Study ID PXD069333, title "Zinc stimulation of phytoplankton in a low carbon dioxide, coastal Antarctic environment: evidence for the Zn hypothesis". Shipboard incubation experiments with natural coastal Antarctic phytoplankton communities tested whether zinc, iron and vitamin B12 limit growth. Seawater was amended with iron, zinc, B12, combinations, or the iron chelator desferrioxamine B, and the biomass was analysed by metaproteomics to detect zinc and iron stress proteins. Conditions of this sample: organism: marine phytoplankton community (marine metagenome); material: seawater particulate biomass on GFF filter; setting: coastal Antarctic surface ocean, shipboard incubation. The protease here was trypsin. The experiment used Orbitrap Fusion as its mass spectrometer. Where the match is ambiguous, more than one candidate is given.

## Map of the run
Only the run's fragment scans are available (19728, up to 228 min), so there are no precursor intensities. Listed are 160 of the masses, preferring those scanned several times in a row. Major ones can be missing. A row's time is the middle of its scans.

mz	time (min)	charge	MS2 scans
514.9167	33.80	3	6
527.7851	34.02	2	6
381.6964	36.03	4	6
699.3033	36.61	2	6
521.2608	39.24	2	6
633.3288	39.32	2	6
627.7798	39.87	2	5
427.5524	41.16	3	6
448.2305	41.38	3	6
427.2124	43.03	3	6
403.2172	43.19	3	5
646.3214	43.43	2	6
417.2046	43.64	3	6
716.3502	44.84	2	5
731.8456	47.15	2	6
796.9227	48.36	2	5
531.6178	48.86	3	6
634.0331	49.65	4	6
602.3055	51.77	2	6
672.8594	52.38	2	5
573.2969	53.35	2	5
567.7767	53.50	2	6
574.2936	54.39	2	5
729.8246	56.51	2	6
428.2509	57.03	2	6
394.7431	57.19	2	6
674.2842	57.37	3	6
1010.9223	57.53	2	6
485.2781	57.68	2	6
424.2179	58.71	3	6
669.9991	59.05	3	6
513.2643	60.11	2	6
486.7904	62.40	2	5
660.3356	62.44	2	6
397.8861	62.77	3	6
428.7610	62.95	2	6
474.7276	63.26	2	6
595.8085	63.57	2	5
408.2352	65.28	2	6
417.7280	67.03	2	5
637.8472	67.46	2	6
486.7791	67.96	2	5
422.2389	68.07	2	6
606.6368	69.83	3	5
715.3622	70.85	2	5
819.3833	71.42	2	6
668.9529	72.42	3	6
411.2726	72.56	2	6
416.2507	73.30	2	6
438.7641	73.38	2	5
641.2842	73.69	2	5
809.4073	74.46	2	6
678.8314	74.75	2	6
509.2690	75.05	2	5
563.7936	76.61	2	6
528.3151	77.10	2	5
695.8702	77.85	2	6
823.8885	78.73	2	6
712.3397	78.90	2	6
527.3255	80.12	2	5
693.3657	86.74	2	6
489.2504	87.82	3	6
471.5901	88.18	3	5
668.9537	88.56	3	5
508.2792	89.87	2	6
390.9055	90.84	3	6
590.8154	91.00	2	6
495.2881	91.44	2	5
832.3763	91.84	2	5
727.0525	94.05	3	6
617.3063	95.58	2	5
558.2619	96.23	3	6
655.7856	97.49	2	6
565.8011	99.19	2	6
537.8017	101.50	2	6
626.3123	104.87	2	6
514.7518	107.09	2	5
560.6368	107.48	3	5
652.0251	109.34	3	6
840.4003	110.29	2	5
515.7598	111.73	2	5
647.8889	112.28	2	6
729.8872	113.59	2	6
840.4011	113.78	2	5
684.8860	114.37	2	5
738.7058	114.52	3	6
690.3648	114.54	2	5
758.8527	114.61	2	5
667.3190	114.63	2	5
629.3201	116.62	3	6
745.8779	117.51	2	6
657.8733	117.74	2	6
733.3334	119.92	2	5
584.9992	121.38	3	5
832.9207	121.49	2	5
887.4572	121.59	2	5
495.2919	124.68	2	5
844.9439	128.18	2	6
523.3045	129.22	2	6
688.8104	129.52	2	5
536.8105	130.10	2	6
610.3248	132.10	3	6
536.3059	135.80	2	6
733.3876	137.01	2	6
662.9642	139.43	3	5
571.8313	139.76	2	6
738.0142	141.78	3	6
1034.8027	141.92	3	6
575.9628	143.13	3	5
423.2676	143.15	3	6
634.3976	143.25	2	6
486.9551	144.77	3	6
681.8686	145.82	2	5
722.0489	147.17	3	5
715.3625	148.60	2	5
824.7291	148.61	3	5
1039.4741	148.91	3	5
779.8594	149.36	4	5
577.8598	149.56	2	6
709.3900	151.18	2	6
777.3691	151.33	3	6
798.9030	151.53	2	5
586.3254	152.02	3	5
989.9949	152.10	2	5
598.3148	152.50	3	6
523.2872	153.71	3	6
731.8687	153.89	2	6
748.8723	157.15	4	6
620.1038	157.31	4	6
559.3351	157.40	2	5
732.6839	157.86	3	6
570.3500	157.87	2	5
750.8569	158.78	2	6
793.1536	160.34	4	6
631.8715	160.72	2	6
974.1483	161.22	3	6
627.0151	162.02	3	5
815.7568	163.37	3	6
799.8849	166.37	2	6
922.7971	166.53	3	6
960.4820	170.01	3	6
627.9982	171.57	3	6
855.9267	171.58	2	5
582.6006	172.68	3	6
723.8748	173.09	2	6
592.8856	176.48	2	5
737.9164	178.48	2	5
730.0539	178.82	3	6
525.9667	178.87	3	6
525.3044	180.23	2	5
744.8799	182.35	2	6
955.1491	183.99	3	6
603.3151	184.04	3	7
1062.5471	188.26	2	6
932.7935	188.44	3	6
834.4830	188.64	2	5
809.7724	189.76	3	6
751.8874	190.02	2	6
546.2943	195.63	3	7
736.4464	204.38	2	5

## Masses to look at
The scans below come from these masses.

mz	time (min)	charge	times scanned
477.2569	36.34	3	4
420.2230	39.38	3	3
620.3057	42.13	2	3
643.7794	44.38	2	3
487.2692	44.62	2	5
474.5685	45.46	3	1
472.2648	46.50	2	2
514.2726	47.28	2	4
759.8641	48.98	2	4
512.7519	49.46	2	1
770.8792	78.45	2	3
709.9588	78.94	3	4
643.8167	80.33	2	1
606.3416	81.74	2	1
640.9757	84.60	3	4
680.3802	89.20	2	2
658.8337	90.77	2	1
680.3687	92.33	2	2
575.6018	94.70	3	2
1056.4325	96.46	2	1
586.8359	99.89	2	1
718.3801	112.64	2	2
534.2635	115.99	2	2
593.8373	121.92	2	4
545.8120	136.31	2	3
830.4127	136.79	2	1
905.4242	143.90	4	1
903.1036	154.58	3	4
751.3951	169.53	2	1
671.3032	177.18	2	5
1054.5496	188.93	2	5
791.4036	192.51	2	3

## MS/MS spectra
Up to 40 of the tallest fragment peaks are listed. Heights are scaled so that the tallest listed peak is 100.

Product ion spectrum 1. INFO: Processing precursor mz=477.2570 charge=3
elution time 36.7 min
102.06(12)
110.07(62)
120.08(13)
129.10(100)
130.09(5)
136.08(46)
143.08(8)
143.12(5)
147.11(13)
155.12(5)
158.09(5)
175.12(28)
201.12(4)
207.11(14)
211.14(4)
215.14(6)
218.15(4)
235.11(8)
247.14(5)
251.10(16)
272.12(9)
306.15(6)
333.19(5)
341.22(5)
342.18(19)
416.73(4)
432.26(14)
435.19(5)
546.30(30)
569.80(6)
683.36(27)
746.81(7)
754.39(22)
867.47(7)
Call: KYAAEIAHNVSAR
How sure: 99%
Ion assignments:
110.07,H immonium
136.08,Y immonium
546.30,y5
175.12,y1
683.36,y6
754.39,y7
342.18,y6²⁺
432.26,y4
207.11,int. YA-CO
102.06,E immonium
272.12,int. AAE
143.08,int. AA
235.11,int. YA
867.47,y8
569.80,y11²⁺
306.15,int. YAA
333.19,y3
435.19,int. YAAE
158.09,y1-NH3

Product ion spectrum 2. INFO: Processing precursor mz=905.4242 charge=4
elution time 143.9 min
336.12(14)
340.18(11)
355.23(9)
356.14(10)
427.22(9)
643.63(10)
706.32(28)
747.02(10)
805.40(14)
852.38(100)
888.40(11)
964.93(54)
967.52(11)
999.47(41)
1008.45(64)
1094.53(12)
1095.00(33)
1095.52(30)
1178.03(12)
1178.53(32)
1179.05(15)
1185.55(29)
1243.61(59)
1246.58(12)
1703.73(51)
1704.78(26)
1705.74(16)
Call: ILQASTSEVYGDPEISPQPEEYWGHVNC[Carbamidomethyl]TGVR
How sure: 90%
Ion assignments:
852.38,y14²⁺
1008.45,y17²⁺
964.93,y16²⁺
1703.73,y14
999.47,y9
1178.53,y20²⁺ M+1
1185.55,y10
706.32,y6
336.12,int. YGD
805.40,y7
1246.58,b12-H2O
1178.03,y20²⁺
340.18,int. PEI
356.14,int. PEE
643.63,y16³⁺
427.22,int. PEIS
355.23,b3

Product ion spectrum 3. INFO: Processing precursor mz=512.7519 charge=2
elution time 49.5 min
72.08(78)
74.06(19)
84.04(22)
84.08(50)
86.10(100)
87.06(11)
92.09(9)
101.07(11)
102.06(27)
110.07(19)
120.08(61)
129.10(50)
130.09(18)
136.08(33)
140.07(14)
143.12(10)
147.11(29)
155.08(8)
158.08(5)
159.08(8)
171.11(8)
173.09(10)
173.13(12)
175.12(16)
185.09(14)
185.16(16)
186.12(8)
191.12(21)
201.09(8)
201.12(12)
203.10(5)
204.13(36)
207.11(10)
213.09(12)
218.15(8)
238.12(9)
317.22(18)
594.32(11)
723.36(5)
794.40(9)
Call: ETAENYLGK
How sure: 99%
Ion assignments:
86.10,L/I immonium
129.10,y1-H2O
84.08,K-NH3 immonium
204.13,y2
136.08,Y immonium
147.11,y1
102.06,a1
84.04,E-H2O immonium
74.06,T immonium
130.09,y1-NH3
317.22,y3
213.09,b2-H2O
87.06,N immonium
594.32,y5
794.40,y7
186.12,y2-H2O
723.36,y6
203.10,a2

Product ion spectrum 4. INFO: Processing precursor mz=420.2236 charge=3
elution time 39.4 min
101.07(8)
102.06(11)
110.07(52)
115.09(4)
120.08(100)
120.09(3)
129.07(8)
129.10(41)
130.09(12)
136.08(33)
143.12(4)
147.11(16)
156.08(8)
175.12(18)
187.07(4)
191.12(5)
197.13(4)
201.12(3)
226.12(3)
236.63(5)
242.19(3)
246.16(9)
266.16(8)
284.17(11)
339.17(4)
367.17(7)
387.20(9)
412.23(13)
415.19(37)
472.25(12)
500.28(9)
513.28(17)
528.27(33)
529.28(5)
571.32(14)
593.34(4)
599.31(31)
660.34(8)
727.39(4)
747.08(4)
Call: unidentified

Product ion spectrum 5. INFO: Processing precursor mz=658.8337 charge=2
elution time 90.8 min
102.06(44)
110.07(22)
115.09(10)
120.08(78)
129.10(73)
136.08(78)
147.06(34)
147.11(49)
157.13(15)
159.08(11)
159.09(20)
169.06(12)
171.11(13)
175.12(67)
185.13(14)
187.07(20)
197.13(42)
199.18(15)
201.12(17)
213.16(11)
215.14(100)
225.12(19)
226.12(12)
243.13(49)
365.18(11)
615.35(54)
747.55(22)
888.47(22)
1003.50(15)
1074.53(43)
Call: ELADC[Propionamide]VNQVVR
How sure: 75%
Competing matches: anything else 25%
Ion assignments:
215.14,a2
175.12,y1
615.35,y5
243.13,b2
102.06,a1
1074.53,y9
888.47,y7
187.07,int. AD
225.12,b2-H2O
157.13,int. LA-CO
1003.50,y8
185.13,int. LA

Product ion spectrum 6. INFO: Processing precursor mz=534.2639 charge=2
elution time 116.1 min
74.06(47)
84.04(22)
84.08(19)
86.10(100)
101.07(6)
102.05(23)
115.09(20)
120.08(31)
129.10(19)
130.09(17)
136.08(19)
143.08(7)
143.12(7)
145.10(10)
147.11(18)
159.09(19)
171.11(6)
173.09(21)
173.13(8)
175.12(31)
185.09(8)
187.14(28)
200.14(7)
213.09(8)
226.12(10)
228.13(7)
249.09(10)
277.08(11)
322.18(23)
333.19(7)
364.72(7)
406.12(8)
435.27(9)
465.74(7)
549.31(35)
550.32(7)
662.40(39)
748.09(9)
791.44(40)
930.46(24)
Call: M[Oxidation]EELNLFR
How sure: 99%
Ion assignments:
86.10,L/I immonium
791.44,y6
662.40,y5
549.31,y4
175.12,y1
120.08,F immonium
322.18,y2
102.05,E immonium
84.04,E-H2O immonium
277.08,b2
249.09,a2
435.27,y3
406.12,b3
213.09,b2-CH4SO
200.14,int. LN-CO
228.13,int. LN

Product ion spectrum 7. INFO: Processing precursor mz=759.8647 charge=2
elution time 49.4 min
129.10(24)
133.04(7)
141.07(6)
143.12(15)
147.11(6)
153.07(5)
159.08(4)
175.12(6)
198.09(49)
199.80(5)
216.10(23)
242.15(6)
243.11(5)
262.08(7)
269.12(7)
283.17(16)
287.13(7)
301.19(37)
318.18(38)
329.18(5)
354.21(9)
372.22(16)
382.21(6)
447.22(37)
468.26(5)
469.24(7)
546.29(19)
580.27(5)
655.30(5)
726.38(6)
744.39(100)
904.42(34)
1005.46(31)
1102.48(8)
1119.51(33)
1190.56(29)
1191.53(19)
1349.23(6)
Call: GTGLANTC[Carbamidomethyl]PTVEGGGK
How sure: 99%
Ion assignments:
744.39,y8
198.09,b3-H2O
318.18,y4
301.19,a4
447.22,y5
904.42,y9
1119.51,y11
1005.46,y10
1190.56,y12
129.10,y1-H2O
216.10,b3
546.29,y6
1102.48,y11-NH3
287.13,int. ANT
269.12,int. ANT-H2O
133.04,C(cam) immonium
262.08,int. TC[Carbamidomethyl]
141.07,b2-H2O
242.15,int. GLA
147.11,y1
726.38,y8-H2O
382.21,b5-H2O
329.18,b4
159.08,b2

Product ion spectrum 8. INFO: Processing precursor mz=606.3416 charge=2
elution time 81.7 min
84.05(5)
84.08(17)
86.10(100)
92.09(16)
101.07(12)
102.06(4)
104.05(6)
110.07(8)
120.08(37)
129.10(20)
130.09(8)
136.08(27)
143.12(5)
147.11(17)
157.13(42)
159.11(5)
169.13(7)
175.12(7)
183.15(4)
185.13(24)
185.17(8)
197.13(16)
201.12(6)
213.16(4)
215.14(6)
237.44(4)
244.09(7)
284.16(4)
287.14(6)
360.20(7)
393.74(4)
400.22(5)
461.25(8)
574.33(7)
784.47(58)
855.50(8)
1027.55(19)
Call: LAGDAPLLTGQR
How sure: 99%
Ion assignments:
86.10,L/I immonium
784.47,y7
157.13,a2
185.13,b2
197.13,int. LT-H2O
101.07,Q immonium
855.50,y8
461.25,y4
244.09,int. AGD
175.12,y1
574.33,y5
360.20,y3
215.14,int. LT
287.14,int. TGQ
400.22,int. LTGQ
84.05,Q-NH3 immonium

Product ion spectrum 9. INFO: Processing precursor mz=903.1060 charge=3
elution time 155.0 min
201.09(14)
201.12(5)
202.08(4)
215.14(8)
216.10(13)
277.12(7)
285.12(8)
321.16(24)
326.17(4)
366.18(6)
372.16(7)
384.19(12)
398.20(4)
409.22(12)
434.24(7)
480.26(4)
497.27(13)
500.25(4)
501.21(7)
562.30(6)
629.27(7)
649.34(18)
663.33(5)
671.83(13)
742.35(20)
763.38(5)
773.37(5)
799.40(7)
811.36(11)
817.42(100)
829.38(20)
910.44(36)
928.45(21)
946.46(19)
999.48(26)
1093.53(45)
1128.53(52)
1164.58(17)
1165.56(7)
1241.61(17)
Call: AYHEQLSVAEITNSAFEPASQLC[Propionamide]K
How sure: 75%
Competing matches: anything else 25%
Ion assignments:
817.42,y7
1128.53,b10
1093.53,y9
910.44,b8-H2O
999.48,b9
321.16,y2
928.45,b8
829.38,b7
742.35,b6
946.46,y8
649.34,y5
1164.58,y10
1241.61,b11
201.09,int. AE
671.83,b12²⁺
216.10,int. TN
497.27,int. PASQL
384.19,int. PASQ
409.22,y7²⁺
811.36,b7-H2O
215.14,int. IT
434.24,y3
799.40,y7-H2O
501.21,b4
277.12,int. FE
629.27,b5
372.16,b3
562.30,y4
763.38,b14-H2O²⁺
201.12,int. LS
663.33,b12-NH3²⁺
202.08,int. NS
500.25,b9²⁺

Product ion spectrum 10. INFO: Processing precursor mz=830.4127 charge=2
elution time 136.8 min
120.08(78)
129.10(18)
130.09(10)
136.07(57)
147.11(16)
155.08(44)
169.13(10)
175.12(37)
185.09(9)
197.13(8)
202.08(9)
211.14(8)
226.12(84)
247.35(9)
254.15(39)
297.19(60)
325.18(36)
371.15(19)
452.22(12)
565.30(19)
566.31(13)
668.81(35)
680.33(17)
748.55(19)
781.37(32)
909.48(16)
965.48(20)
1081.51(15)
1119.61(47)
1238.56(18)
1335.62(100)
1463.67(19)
Call: not identified

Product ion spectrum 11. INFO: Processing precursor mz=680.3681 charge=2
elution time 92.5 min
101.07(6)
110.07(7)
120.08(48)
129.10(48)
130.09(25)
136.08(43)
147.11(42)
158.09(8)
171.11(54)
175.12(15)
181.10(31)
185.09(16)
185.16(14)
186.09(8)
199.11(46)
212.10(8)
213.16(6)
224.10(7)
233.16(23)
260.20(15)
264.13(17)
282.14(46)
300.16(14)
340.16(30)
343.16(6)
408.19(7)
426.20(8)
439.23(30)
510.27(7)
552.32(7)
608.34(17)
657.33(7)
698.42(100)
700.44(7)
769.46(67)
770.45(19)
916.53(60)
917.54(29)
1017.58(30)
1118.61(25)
Call: GSPTTFAPNQVIK
How sure: 99%
Ion assignments:
698.42,y6
769.46,y7
916.53,y8
171.11,int. PT-CO
129.10,y1-H2O
120.08,F immonium
199.11,int. PT
282.14,int. PTT-H2O
147.11,y1
181.10,int. PT-H2O
1017.58,y9
340.16,int. PNQ
439.23,int. PNQV
1118.61,y10
130.09,y1-NH3
608.34,y11²⁺
185.09,int. SP
260.20,y2
185.16,int. VI-CO
300.16,int. PTT
212.10,int. PN
426.20,b5-H2O
224.10,b3-H2O
552.32,int. PNQVI
213.16,int. VI
343.16,b4
101.07,Q immonium

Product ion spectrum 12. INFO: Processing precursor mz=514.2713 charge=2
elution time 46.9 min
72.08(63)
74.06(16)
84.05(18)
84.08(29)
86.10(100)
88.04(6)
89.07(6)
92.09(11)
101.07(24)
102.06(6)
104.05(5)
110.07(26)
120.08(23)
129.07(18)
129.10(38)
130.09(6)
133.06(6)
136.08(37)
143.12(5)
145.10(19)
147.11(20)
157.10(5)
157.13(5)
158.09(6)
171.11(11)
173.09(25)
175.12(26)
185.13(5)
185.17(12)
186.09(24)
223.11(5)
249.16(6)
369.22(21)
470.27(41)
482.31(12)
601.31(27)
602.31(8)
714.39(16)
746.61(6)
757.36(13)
Call: GAGQIMPPTR
How sure: 95%
Ion assignments:
86.10,L/I immonium
470.27,y4
601.31,y5
175.12,y1
186.09,b3
101.07,a2
129.07,b2
84.05,Q-NH3 immonium
74.06,T immonium
714.39,y6
158.09,a3
104.05,M immonium

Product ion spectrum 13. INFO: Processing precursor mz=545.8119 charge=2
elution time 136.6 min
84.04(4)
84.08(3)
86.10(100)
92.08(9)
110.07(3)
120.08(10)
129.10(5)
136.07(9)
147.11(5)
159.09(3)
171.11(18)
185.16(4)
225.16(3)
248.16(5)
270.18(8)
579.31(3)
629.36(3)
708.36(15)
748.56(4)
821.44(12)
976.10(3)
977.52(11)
Call: IGVIESLMTK
How sure: 99%
Ion assignments:
86.10,L/I immonium
171.11,b2
708.36,y6
821.44,y7
977.52,y9
270.18,b3
129.10,y1-H2O
147.11,y1
248.16,y2
84.04,E-H2O immonium
84.08,K-NH3 immonium
579.31,y5

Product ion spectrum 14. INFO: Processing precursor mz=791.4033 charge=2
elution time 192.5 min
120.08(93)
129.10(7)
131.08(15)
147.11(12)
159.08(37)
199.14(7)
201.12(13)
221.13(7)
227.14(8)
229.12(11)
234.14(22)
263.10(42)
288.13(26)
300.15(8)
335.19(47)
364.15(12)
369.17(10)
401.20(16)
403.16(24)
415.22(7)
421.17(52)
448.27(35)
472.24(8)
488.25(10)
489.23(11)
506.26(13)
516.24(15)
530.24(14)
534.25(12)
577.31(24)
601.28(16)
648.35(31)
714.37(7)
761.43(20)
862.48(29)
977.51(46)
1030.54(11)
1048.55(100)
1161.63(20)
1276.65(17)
Call: GTFDIADTLAEITSK
How sure: 99%
Ion assignments:
1048.55,y10
120.08,F immonium
421.17,b4
335.19,y3
977.51,y9
263.10,int. FD
159.08,b2
448.27,y4
648.35,y6
862.48,y8
288.13,b3-H2O
577.31,y5
403.16,b4-H2O
234.14,y2
1161.63,y11
761.43,y7
1276.65,y12
401.20,int. IADT
516.24,b5-H2O
131.08,a2
506.26,a5
201.12,int. DI-CO
534.25,b5
147.11,y1
364.15,int. TFD
229.12,int. DI
1030.54,y10-H2O
300.15,int. DIA
129.10,y1-H2O
415.22,int. TLAE

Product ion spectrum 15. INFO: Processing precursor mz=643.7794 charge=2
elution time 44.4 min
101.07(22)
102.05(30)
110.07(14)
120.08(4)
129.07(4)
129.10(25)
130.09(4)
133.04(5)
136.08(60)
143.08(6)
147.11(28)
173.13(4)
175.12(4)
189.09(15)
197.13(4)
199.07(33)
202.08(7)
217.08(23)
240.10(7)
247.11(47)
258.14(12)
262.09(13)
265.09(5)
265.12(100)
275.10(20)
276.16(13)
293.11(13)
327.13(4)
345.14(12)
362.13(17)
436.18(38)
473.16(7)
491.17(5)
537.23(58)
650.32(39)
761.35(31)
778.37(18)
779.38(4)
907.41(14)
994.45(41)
Call: EYSEQLTC[Carbamidomethyl]EK
How sure: 99%
Ion assignments:
265.12,a2
136.08,Y immonium
537.23,y4
994.45,y8
650.32,y5
436.18,y3
199.07,int. SE-H2O
761.35,y6-NH3
102.05,a1
147.11,y1
129.10,y1-H2O
217.08,int. SE
101.07,Q immonium
275.10,b2-H2O
778.37,y6
362.13,b3-H2O
189.09,int. SE-CO
907.41,y7
276.16,y2
262.09,int. TC[Carbamidomethyl]
293.11,b2
345.14,int. SEQ
258.14,y2-H2O
133.04,C(cam) immonium
491.17,b4-H2O
327.13,int. SEQ-H2O
130.09,y1-NH3

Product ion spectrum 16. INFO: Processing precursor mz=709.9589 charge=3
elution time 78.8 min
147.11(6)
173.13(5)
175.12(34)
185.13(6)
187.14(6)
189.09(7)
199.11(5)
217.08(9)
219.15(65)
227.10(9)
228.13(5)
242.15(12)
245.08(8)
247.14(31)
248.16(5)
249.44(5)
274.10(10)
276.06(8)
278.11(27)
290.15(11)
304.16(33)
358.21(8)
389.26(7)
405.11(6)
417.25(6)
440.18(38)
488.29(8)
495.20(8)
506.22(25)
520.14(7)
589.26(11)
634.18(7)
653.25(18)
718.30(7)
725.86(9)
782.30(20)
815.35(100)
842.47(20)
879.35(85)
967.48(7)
Call: FVGLAC[Carbamidomethyl]DEDNQPEM[Oxidation]SEDR
How sure: 99%
Ion assignments:
815.35,y7-CH4SO
879.35,y7
219.15,a2
440.18,y7²⁺
175.12,y1
304.16,b3
247.14,b2
506.22,y4
782.30,y6
653.25,y5
242.15,int. GLA
290.15,y2
589.26,y5-CH4SO
217.08,int. SE
227.10,int. PE
276.06,int. C[Carbamidomethyl]D
495.20,y8-H2O²⁺
245.08,int. DE
488.29,b5
389.26,a4
718.30,y6-CH4SO
189.09,int. SE-CO
417.25,b4
185.13,int. LA
405.11,int. C[Carbamidomethyl]DE
199.11,int. PE-CO

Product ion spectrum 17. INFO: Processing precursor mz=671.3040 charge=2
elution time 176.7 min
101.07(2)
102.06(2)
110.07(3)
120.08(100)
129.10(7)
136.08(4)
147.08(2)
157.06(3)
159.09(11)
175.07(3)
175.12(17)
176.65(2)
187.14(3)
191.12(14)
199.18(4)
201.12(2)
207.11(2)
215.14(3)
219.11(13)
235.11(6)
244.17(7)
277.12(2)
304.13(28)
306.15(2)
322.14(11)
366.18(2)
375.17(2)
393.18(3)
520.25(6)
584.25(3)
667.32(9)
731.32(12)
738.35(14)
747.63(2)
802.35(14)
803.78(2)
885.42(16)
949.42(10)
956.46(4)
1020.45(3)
Call: unknown

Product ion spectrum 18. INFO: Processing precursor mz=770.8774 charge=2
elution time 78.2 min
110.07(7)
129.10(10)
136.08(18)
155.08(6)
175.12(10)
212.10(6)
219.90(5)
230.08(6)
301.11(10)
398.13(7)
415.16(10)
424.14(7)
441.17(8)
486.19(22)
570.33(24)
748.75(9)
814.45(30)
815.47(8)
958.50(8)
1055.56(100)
Call: ANDNAPGSPFPAQVR
How sure: 99%
Ion assignments:
1055.56,y10
814.45,y7
570.33,y5
486.19,b5
301.11,b3
175.12,y1
415.16,b4
958.50,y9
398.13,b4-NH3
230.08,int. ND
155.08,int. PG

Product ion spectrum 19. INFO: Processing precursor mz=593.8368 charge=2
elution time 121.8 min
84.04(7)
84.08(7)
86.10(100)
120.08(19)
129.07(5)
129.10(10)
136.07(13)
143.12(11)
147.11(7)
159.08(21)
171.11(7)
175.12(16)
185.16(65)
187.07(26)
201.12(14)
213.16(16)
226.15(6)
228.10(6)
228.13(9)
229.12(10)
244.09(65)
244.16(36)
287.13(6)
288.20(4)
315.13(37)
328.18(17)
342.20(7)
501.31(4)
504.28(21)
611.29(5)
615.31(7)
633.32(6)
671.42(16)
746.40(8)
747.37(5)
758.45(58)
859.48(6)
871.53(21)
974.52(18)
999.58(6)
Call: VIDLIEPYPK
How sure: 99%
Ion assignments:
86.10,L/I immonium
185.16,a2
244.16,y2
504.28,y4
974.52,y8
328.18,b3
213.16,b2
201.12,int. ID-CO
136.07,Y immonium
229.12,int. ID
129.10,y1-H2O
746.40,y6
147.11,y1
84.08,K-NH3 immonium
84.04,E-H2O immonium
615.31,y5-H2O
342.20,int. IDL
226.15,y2-H2O
633.32,y5
859.48,y7

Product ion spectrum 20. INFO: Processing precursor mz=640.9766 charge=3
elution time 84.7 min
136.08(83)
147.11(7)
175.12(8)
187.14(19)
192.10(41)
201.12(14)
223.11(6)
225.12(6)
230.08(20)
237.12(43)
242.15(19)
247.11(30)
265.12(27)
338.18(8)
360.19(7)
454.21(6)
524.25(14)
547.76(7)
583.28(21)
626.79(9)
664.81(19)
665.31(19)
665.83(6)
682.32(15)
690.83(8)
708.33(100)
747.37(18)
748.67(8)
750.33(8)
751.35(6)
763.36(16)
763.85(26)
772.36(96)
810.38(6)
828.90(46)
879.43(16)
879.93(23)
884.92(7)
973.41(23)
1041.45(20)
Call: YTIQSYASTRPEGERY
How sure: 99%
Ion assignments:
708.33,y12²⁺
772.36,y13²⁺
136.08,Y immonium
828.90,y14²⁺
237.12,a2
247.11,b2-H2O
265.12,b2
763.85,y13-NH3²⁺
879.93,y15²⁺ M+1
583.28,y10²⁺
242.15,int. IQ
664.81,y11²⁺
665.31,y11²⁺ M+1
879.43,y15²⁺
763.36,y13-H2O²⁺
524.25,y4
338.18,y2
690.83,b12-NH3²⁺
360.19,b3-H2O
547.76,y9²⁺

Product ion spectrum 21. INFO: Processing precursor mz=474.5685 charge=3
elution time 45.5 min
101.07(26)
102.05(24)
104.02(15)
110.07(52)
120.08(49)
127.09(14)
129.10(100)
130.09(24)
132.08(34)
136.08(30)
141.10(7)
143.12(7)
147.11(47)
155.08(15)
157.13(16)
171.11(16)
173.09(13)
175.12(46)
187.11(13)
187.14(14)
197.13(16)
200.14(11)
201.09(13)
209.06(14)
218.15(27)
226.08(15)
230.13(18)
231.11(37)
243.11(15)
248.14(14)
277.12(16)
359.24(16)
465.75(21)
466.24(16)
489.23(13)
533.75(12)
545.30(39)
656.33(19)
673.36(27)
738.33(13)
Call: NQLAEKDEFEAK
How sure: 90%
Ion assignments:
129.10,y1-H2O
120.08,F immonium
147.11,y1
218.15,y2
101.07,Q immonium
130.09,y1-NH3
102.05,E immonium
226.08,b2-NH3
243.11,b2
738.33,y6
489.23,y8-H2O²⁺
533.75,y9²⁺
200.14,y2-H2O

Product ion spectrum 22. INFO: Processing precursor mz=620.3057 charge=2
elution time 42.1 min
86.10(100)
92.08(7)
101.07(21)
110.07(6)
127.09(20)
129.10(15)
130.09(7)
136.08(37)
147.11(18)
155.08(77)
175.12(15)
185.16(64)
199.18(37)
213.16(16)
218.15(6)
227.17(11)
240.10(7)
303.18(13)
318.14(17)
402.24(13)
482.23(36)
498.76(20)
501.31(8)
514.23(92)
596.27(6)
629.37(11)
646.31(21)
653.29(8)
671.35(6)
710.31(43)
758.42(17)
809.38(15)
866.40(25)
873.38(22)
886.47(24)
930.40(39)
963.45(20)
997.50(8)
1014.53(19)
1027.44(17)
Call: VIPGYGGGM[Oxidation]SSAK
How sure: 99%
Ion assignments:
86.10,L/I immonium
514.23,y11²⁺
155.08,int. PG
185.16,a2
710.31,y8
930.40,y10
136.08,Y immonium
482.23,y11-CH4SO²⁺
866.40,y10-CH4SO
873.38,y9
646.31,y8-CH4SO
127.09,int. PG-CO
963.45,y11-CH4SO
147.11,y1
318.14,y7-H2O²⁺
1027.44,y11
213.16,b2
809.38,y9-CH4SO
129.10,y1-H2O
653.29,y7
130.09,y1-NH3
218.15,y2
596.27,y6

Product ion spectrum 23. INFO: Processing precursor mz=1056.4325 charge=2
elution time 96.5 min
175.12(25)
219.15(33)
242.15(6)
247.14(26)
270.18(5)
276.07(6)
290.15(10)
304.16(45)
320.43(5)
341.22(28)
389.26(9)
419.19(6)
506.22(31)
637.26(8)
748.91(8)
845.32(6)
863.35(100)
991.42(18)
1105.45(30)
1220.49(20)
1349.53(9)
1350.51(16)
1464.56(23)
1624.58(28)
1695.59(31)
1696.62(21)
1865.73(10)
Relative to scan 16, the neutral mass is about 16.00 Da lighter. Shared peaks include scan 16's b2, b3, y1, y2 and y4. Shifted by that mass: that scan's y5 to 637.26, y7 to 863.35.
Call: FVGLAC[Carbamidomethyl]DEDNQPEMSEDR
How sure: 99%
Ion assignments:
863.35,y7
304.16,b3
219.15,a2
506.22,y4
1695.59,y14
1105.45,y9
341.22,int. VGLA
1624.58,y13
247.14,b2
175.12,y1
1464.56,y12
1220.49,y10
991.42,y8
290.15,y2
1865.73,y16
1349.53,y11
637.26,y5
419.19,y3
242.15,int. GLA
276.07,int. C[Carbamidomethyl]D
270.18,int. VGL

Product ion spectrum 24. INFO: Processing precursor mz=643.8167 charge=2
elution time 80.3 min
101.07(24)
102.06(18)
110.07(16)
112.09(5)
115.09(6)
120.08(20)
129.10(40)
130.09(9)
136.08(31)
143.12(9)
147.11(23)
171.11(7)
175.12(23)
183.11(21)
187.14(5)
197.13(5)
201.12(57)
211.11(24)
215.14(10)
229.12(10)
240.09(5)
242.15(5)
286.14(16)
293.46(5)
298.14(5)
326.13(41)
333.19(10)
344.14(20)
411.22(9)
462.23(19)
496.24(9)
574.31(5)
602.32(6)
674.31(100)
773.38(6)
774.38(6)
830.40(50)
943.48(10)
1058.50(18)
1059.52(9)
Call: EVDIGVPDETGR
How sure: 99%
Ion assignments:
674.31,y6
201.12,a2
830.40,y8
326.13,b3-H2O
211.11,b2-H2O
175.12,y1
344.14,b3
462.23,y4
1058.50,y10
102.06,a1
286.14,int. DIG
333.19,y3
229.12,b2
943.48,y9
496.24,b5-H2O
143.12,int. IG-CO
171.11,int. IG
773.38,y7
197.13,int. VP
112.09,R-NH3 immonium

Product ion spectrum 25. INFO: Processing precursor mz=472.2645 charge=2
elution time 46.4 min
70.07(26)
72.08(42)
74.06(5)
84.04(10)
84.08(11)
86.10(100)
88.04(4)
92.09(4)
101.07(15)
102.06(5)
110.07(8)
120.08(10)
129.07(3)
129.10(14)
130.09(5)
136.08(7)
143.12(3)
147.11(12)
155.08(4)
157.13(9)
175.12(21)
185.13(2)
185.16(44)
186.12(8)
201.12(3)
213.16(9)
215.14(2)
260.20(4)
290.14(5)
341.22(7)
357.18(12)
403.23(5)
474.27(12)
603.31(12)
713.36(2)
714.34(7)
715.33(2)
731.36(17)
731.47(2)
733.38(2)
Call: LVQEALDR
How sure: 95%
Ion assignments:
86.10,L/I immonium
185.16,a2
72.08,V immonium
175.12,y1
731.36,y6
101.07,Q immonium
603.31,y5
357.18,y6-H2O²⁺
474.27,y4
84.04,E-H2O immonium
213.16,b2
157.13,int. AL-CO
341.22,b3
714.34,y6-NH3
403.23,y3
102.06,E immonium
290.14,y2
88.04,D immonium
185.13,int. AL
713.36,y6-H2O

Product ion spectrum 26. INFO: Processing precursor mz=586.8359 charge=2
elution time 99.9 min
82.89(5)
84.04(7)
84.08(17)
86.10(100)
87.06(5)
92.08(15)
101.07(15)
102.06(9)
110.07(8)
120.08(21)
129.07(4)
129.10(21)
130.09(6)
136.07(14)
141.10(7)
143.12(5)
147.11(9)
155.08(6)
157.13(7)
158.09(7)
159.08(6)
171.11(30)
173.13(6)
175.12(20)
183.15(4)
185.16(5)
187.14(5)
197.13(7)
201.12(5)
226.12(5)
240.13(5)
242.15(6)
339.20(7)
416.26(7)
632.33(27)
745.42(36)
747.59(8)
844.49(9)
Call: LGASVITDQIR
How sure: 99%
Ion assignments:
86.10,L/I immonium
745.42,y6
171.11,b2
632.33,y5
175.12,y1
101.07,Q immonium
844.49,y7
158.09,y1-NH3
84.04,Q-NH3 immonium
416.26,y3
159.08,int. AS
242.15,b3
143.12,a2
129.07,int. GA

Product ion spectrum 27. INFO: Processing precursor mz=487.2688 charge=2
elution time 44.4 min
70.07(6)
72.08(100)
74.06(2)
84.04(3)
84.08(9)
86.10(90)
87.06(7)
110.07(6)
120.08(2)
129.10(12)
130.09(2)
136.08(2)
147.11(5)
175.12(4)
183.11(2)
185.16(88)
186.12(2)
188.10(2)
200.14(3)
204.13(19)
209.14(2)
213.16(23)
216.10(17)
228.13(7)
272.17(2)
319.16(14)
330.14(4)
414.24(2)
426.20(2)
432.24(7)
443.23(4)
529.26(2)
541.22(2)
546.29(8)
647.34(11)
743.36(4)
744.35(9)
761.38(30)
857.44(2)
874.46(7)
Call: not identified

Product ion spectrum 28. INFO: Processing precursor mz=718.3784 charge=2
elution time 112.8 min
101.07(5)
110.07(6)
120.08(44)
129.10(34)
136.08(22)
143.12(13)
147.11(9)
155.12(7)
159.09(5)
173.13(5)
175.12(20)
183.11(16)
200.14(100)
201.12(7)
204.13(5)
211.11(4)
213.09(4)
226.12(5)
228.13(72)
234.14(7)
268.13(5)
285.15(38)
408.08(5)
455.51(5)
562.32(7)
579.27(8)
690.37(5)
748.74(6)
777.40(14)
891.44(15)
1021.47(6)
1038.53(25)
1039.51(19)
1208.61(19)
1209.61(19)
Call: NIGIFNSQGSALSK
How sure: 99%
Ion assignments:
200.14,a2
228.13,b2
120.08,F immonium
285.15,b3
129.10,y1-H2O
1038.53,y10
1209.61,y12 M+1
1208.61,y12
183.11,int. LS-H2O
891.44,y9
777.40,y8
147.11,y1
562.32,y6
234.14,y2
201.12,int. LS
173.13,int. LS-CO
690.37,y7
268.13,b3-NH3
101.07,Q immonium
211.11,b2-NH3

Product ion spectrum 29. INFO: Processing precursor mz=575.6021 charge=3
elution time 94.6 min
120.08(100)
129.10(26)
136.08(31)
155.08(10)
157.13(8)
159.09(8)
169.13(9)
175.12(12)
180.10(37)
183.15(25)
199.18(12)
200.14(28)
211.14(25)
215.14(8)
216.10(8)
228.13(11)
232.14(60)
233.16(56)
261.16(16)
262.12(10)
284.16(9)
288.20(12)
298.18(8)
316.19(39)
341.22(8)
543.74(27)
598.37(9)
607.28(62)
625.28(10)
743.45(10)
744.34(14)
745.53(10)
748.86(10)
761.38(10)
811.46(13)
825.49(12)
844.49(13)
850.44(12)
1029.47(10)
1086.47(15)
Call: IFNTYGPGMHPYDGR
How sure: 99%
Ion assignments:
120.08,F immonium
607.28,y5
232.14,y2
233.16,a2
136.08,Y immonium
543.74,y10²⁺
261.16,b2
1086.47,y10
744.34,y6
175.12,y1
155.08,int. GP
262.12,int. FN
216.10,int. NT

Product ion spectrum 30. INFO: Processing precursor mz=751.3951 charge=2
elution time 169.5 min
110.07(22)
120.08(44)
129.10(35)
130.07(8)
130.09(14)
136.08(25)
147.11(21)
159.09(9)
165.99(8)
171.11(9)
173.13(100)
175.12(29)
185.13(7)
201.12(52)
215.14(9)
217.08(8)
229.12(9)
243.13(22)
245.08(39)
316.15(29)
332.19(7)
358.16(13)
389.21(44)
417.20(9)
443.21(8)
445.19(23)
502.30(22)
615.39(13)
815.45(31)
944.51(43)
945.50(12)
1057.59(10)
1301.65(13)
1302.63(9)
Call: SLDEIEAELLGGQK
How sure: 99%
Ion assignments:
173.13,a2
201.12,b2
389.21,y4
944.51,y9
245.08,int. DE
129.10,y1-H2O
815.45,y8
316.15,b3
445.19,b4
502.30,y5
243.13,int. EI
147.11,y1
130.09,y1-NH3
615.39,y6
358.16,int. LDE
1301.65,y12
1057.59,y10
417.20,a4
171.11,int. LG
229.12,int. LD
215.14,int. EI-CO
217.08,int. DE-CO
332.19,y3

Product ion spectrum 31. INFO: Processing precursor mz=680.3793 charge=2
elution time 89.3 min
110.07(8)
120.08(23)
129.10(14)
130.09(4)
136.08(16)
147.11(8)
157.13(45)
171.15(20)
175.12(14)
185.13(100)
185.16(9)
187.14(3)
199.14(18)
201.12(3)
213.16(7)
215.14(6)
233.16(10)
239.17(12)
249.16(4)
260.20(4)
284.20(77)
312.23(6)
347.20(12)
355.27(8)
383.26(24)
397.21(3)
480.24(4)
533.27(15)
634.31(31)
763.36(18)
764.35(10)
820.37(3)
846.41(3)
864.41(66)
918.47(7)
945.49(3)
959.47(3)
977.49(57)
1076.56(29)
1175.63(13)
Call: AIVVLTETGETAR
How sure: 99%
Ion assignments:
185.13,b2
284.20,b3
864.41,y8
977.49,y9
157.13,a2
634.31,y6
1076.56,y10
383.26,b4
171.15,int. VV-CO
763.36,y7
199.14,int. VV
533.27,y5
175.12,y1
1175.63,y11
347.20,y3
185.16,int. IV-CO
355.27,a4
213.16,int. IV
215.14,int. LT
312.23,int. IVV
480.24,y9-H2O²⁺
187.14,int. LT-CO

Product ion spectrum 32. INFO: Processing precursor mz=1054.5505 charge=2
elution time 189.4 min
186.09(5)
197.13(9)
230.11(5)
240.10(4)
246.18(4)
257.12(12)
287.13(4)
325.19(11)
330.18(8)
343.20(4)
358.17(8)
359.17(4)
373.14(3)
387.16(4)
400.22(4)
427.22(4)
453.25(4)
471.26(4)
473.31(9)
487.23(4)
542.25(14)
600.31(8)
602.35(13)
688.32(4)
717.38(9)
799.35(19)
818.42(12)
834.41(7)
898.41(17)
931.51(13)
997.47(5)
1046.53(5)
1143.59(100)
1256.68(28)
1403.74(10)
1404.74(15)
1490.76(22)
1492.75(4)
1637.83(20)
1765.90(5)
Call: LTQGAFSFLPDLTDEQVVK
How sure: 75%
Competing matches: anything else 25%
Ion assignments:
1143.59,y10
1256.68,y11
1490.76,y13
1637.83,y14
1404.74,y12 M+1
542.25,int. PDLTD
931.51,y8
602.35,y5
257.12,int. QGA
818.42,y7
325.19,b3-H2O
1403.74,y12
717.38,y6
473.31,y4
197.13,b2-H2O
358.17,int. TQGA
600.31,b6-H2O
834.41,b8-H2O
186.09,int. QG
230.11,int. TQ
1765.90,y16
1046.53,y9
453.25,b5-H2O
246.18,y2
688.32,b7-NH3
400.22,b4
343.20,b3
471.26,b5
287.13,int. TQG
373.14,int. DEQ

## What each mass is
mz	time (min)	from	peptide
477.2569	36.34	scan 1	KYAAEIAHNVSAR
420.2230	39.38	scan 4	unknown
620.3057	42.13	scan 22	VIPGYGGGM[Oxidation]SSAK
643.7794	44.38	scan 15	EYSEQLTC[Carbamidomethyl]EK
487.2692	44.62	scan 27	unknown
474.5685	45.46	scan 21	NQLAEKDEFEAK
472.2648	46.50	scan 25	LVQEALDR
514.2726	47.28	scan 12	GAGQIMPPTR
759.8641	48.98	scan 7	GTGLANTC[Carbamidomethyl]PTVEGGGK
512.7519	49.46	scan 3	ETAENYLGK
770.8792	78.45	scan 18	ANDNAPGSPFPAQVR
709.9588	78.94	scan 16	FVGLAC[Carbamidomethyl]DEDNQPEM[Oxidation]SEDR
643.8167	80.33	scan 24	EVDIGVPDETGR
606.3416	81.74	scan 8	LAGDAPLLTGQR
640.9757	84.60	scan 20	YTIQSYASTRPEGERY
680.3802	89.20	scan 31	AIVVLTETGETAR
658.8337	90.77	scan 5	ELADC[Propionamide]VNQVVR (uncertain)
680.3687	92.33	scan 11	GSPTTFAPNQVIK
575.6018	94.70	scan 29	IFNTYGPGMHPYDGR
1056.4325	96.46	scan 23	FVGLAC[Carbamidomethyl]DEDNQPEMSEDR
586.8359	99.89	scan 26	LGASVITDQIR
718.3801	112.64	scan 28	NIGIFNSQGSALSK
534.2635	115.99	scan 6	M[Oxidation]EELNLFR
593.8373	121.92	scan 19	VIDLIEPYPK
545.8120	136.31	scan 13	IGVIESLMTK
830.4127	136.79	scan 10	unknown
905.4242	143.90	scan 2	ILQASTSEVYGDPEISPQPEEYWGHVNC[Carbamidomethyl]TGVR
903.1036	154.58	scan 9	AYHEQLSVAEITNSAFEPASQLC[Propionamide]K (uncertain)
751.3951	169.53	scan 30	SLDEIEAELLGGQK
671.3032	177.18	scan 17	unknown
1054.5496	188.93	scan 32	LTQGAFSFLPDLTDEQVVK (uncertain)
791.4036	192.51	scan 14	GTFDIADTLAEITSK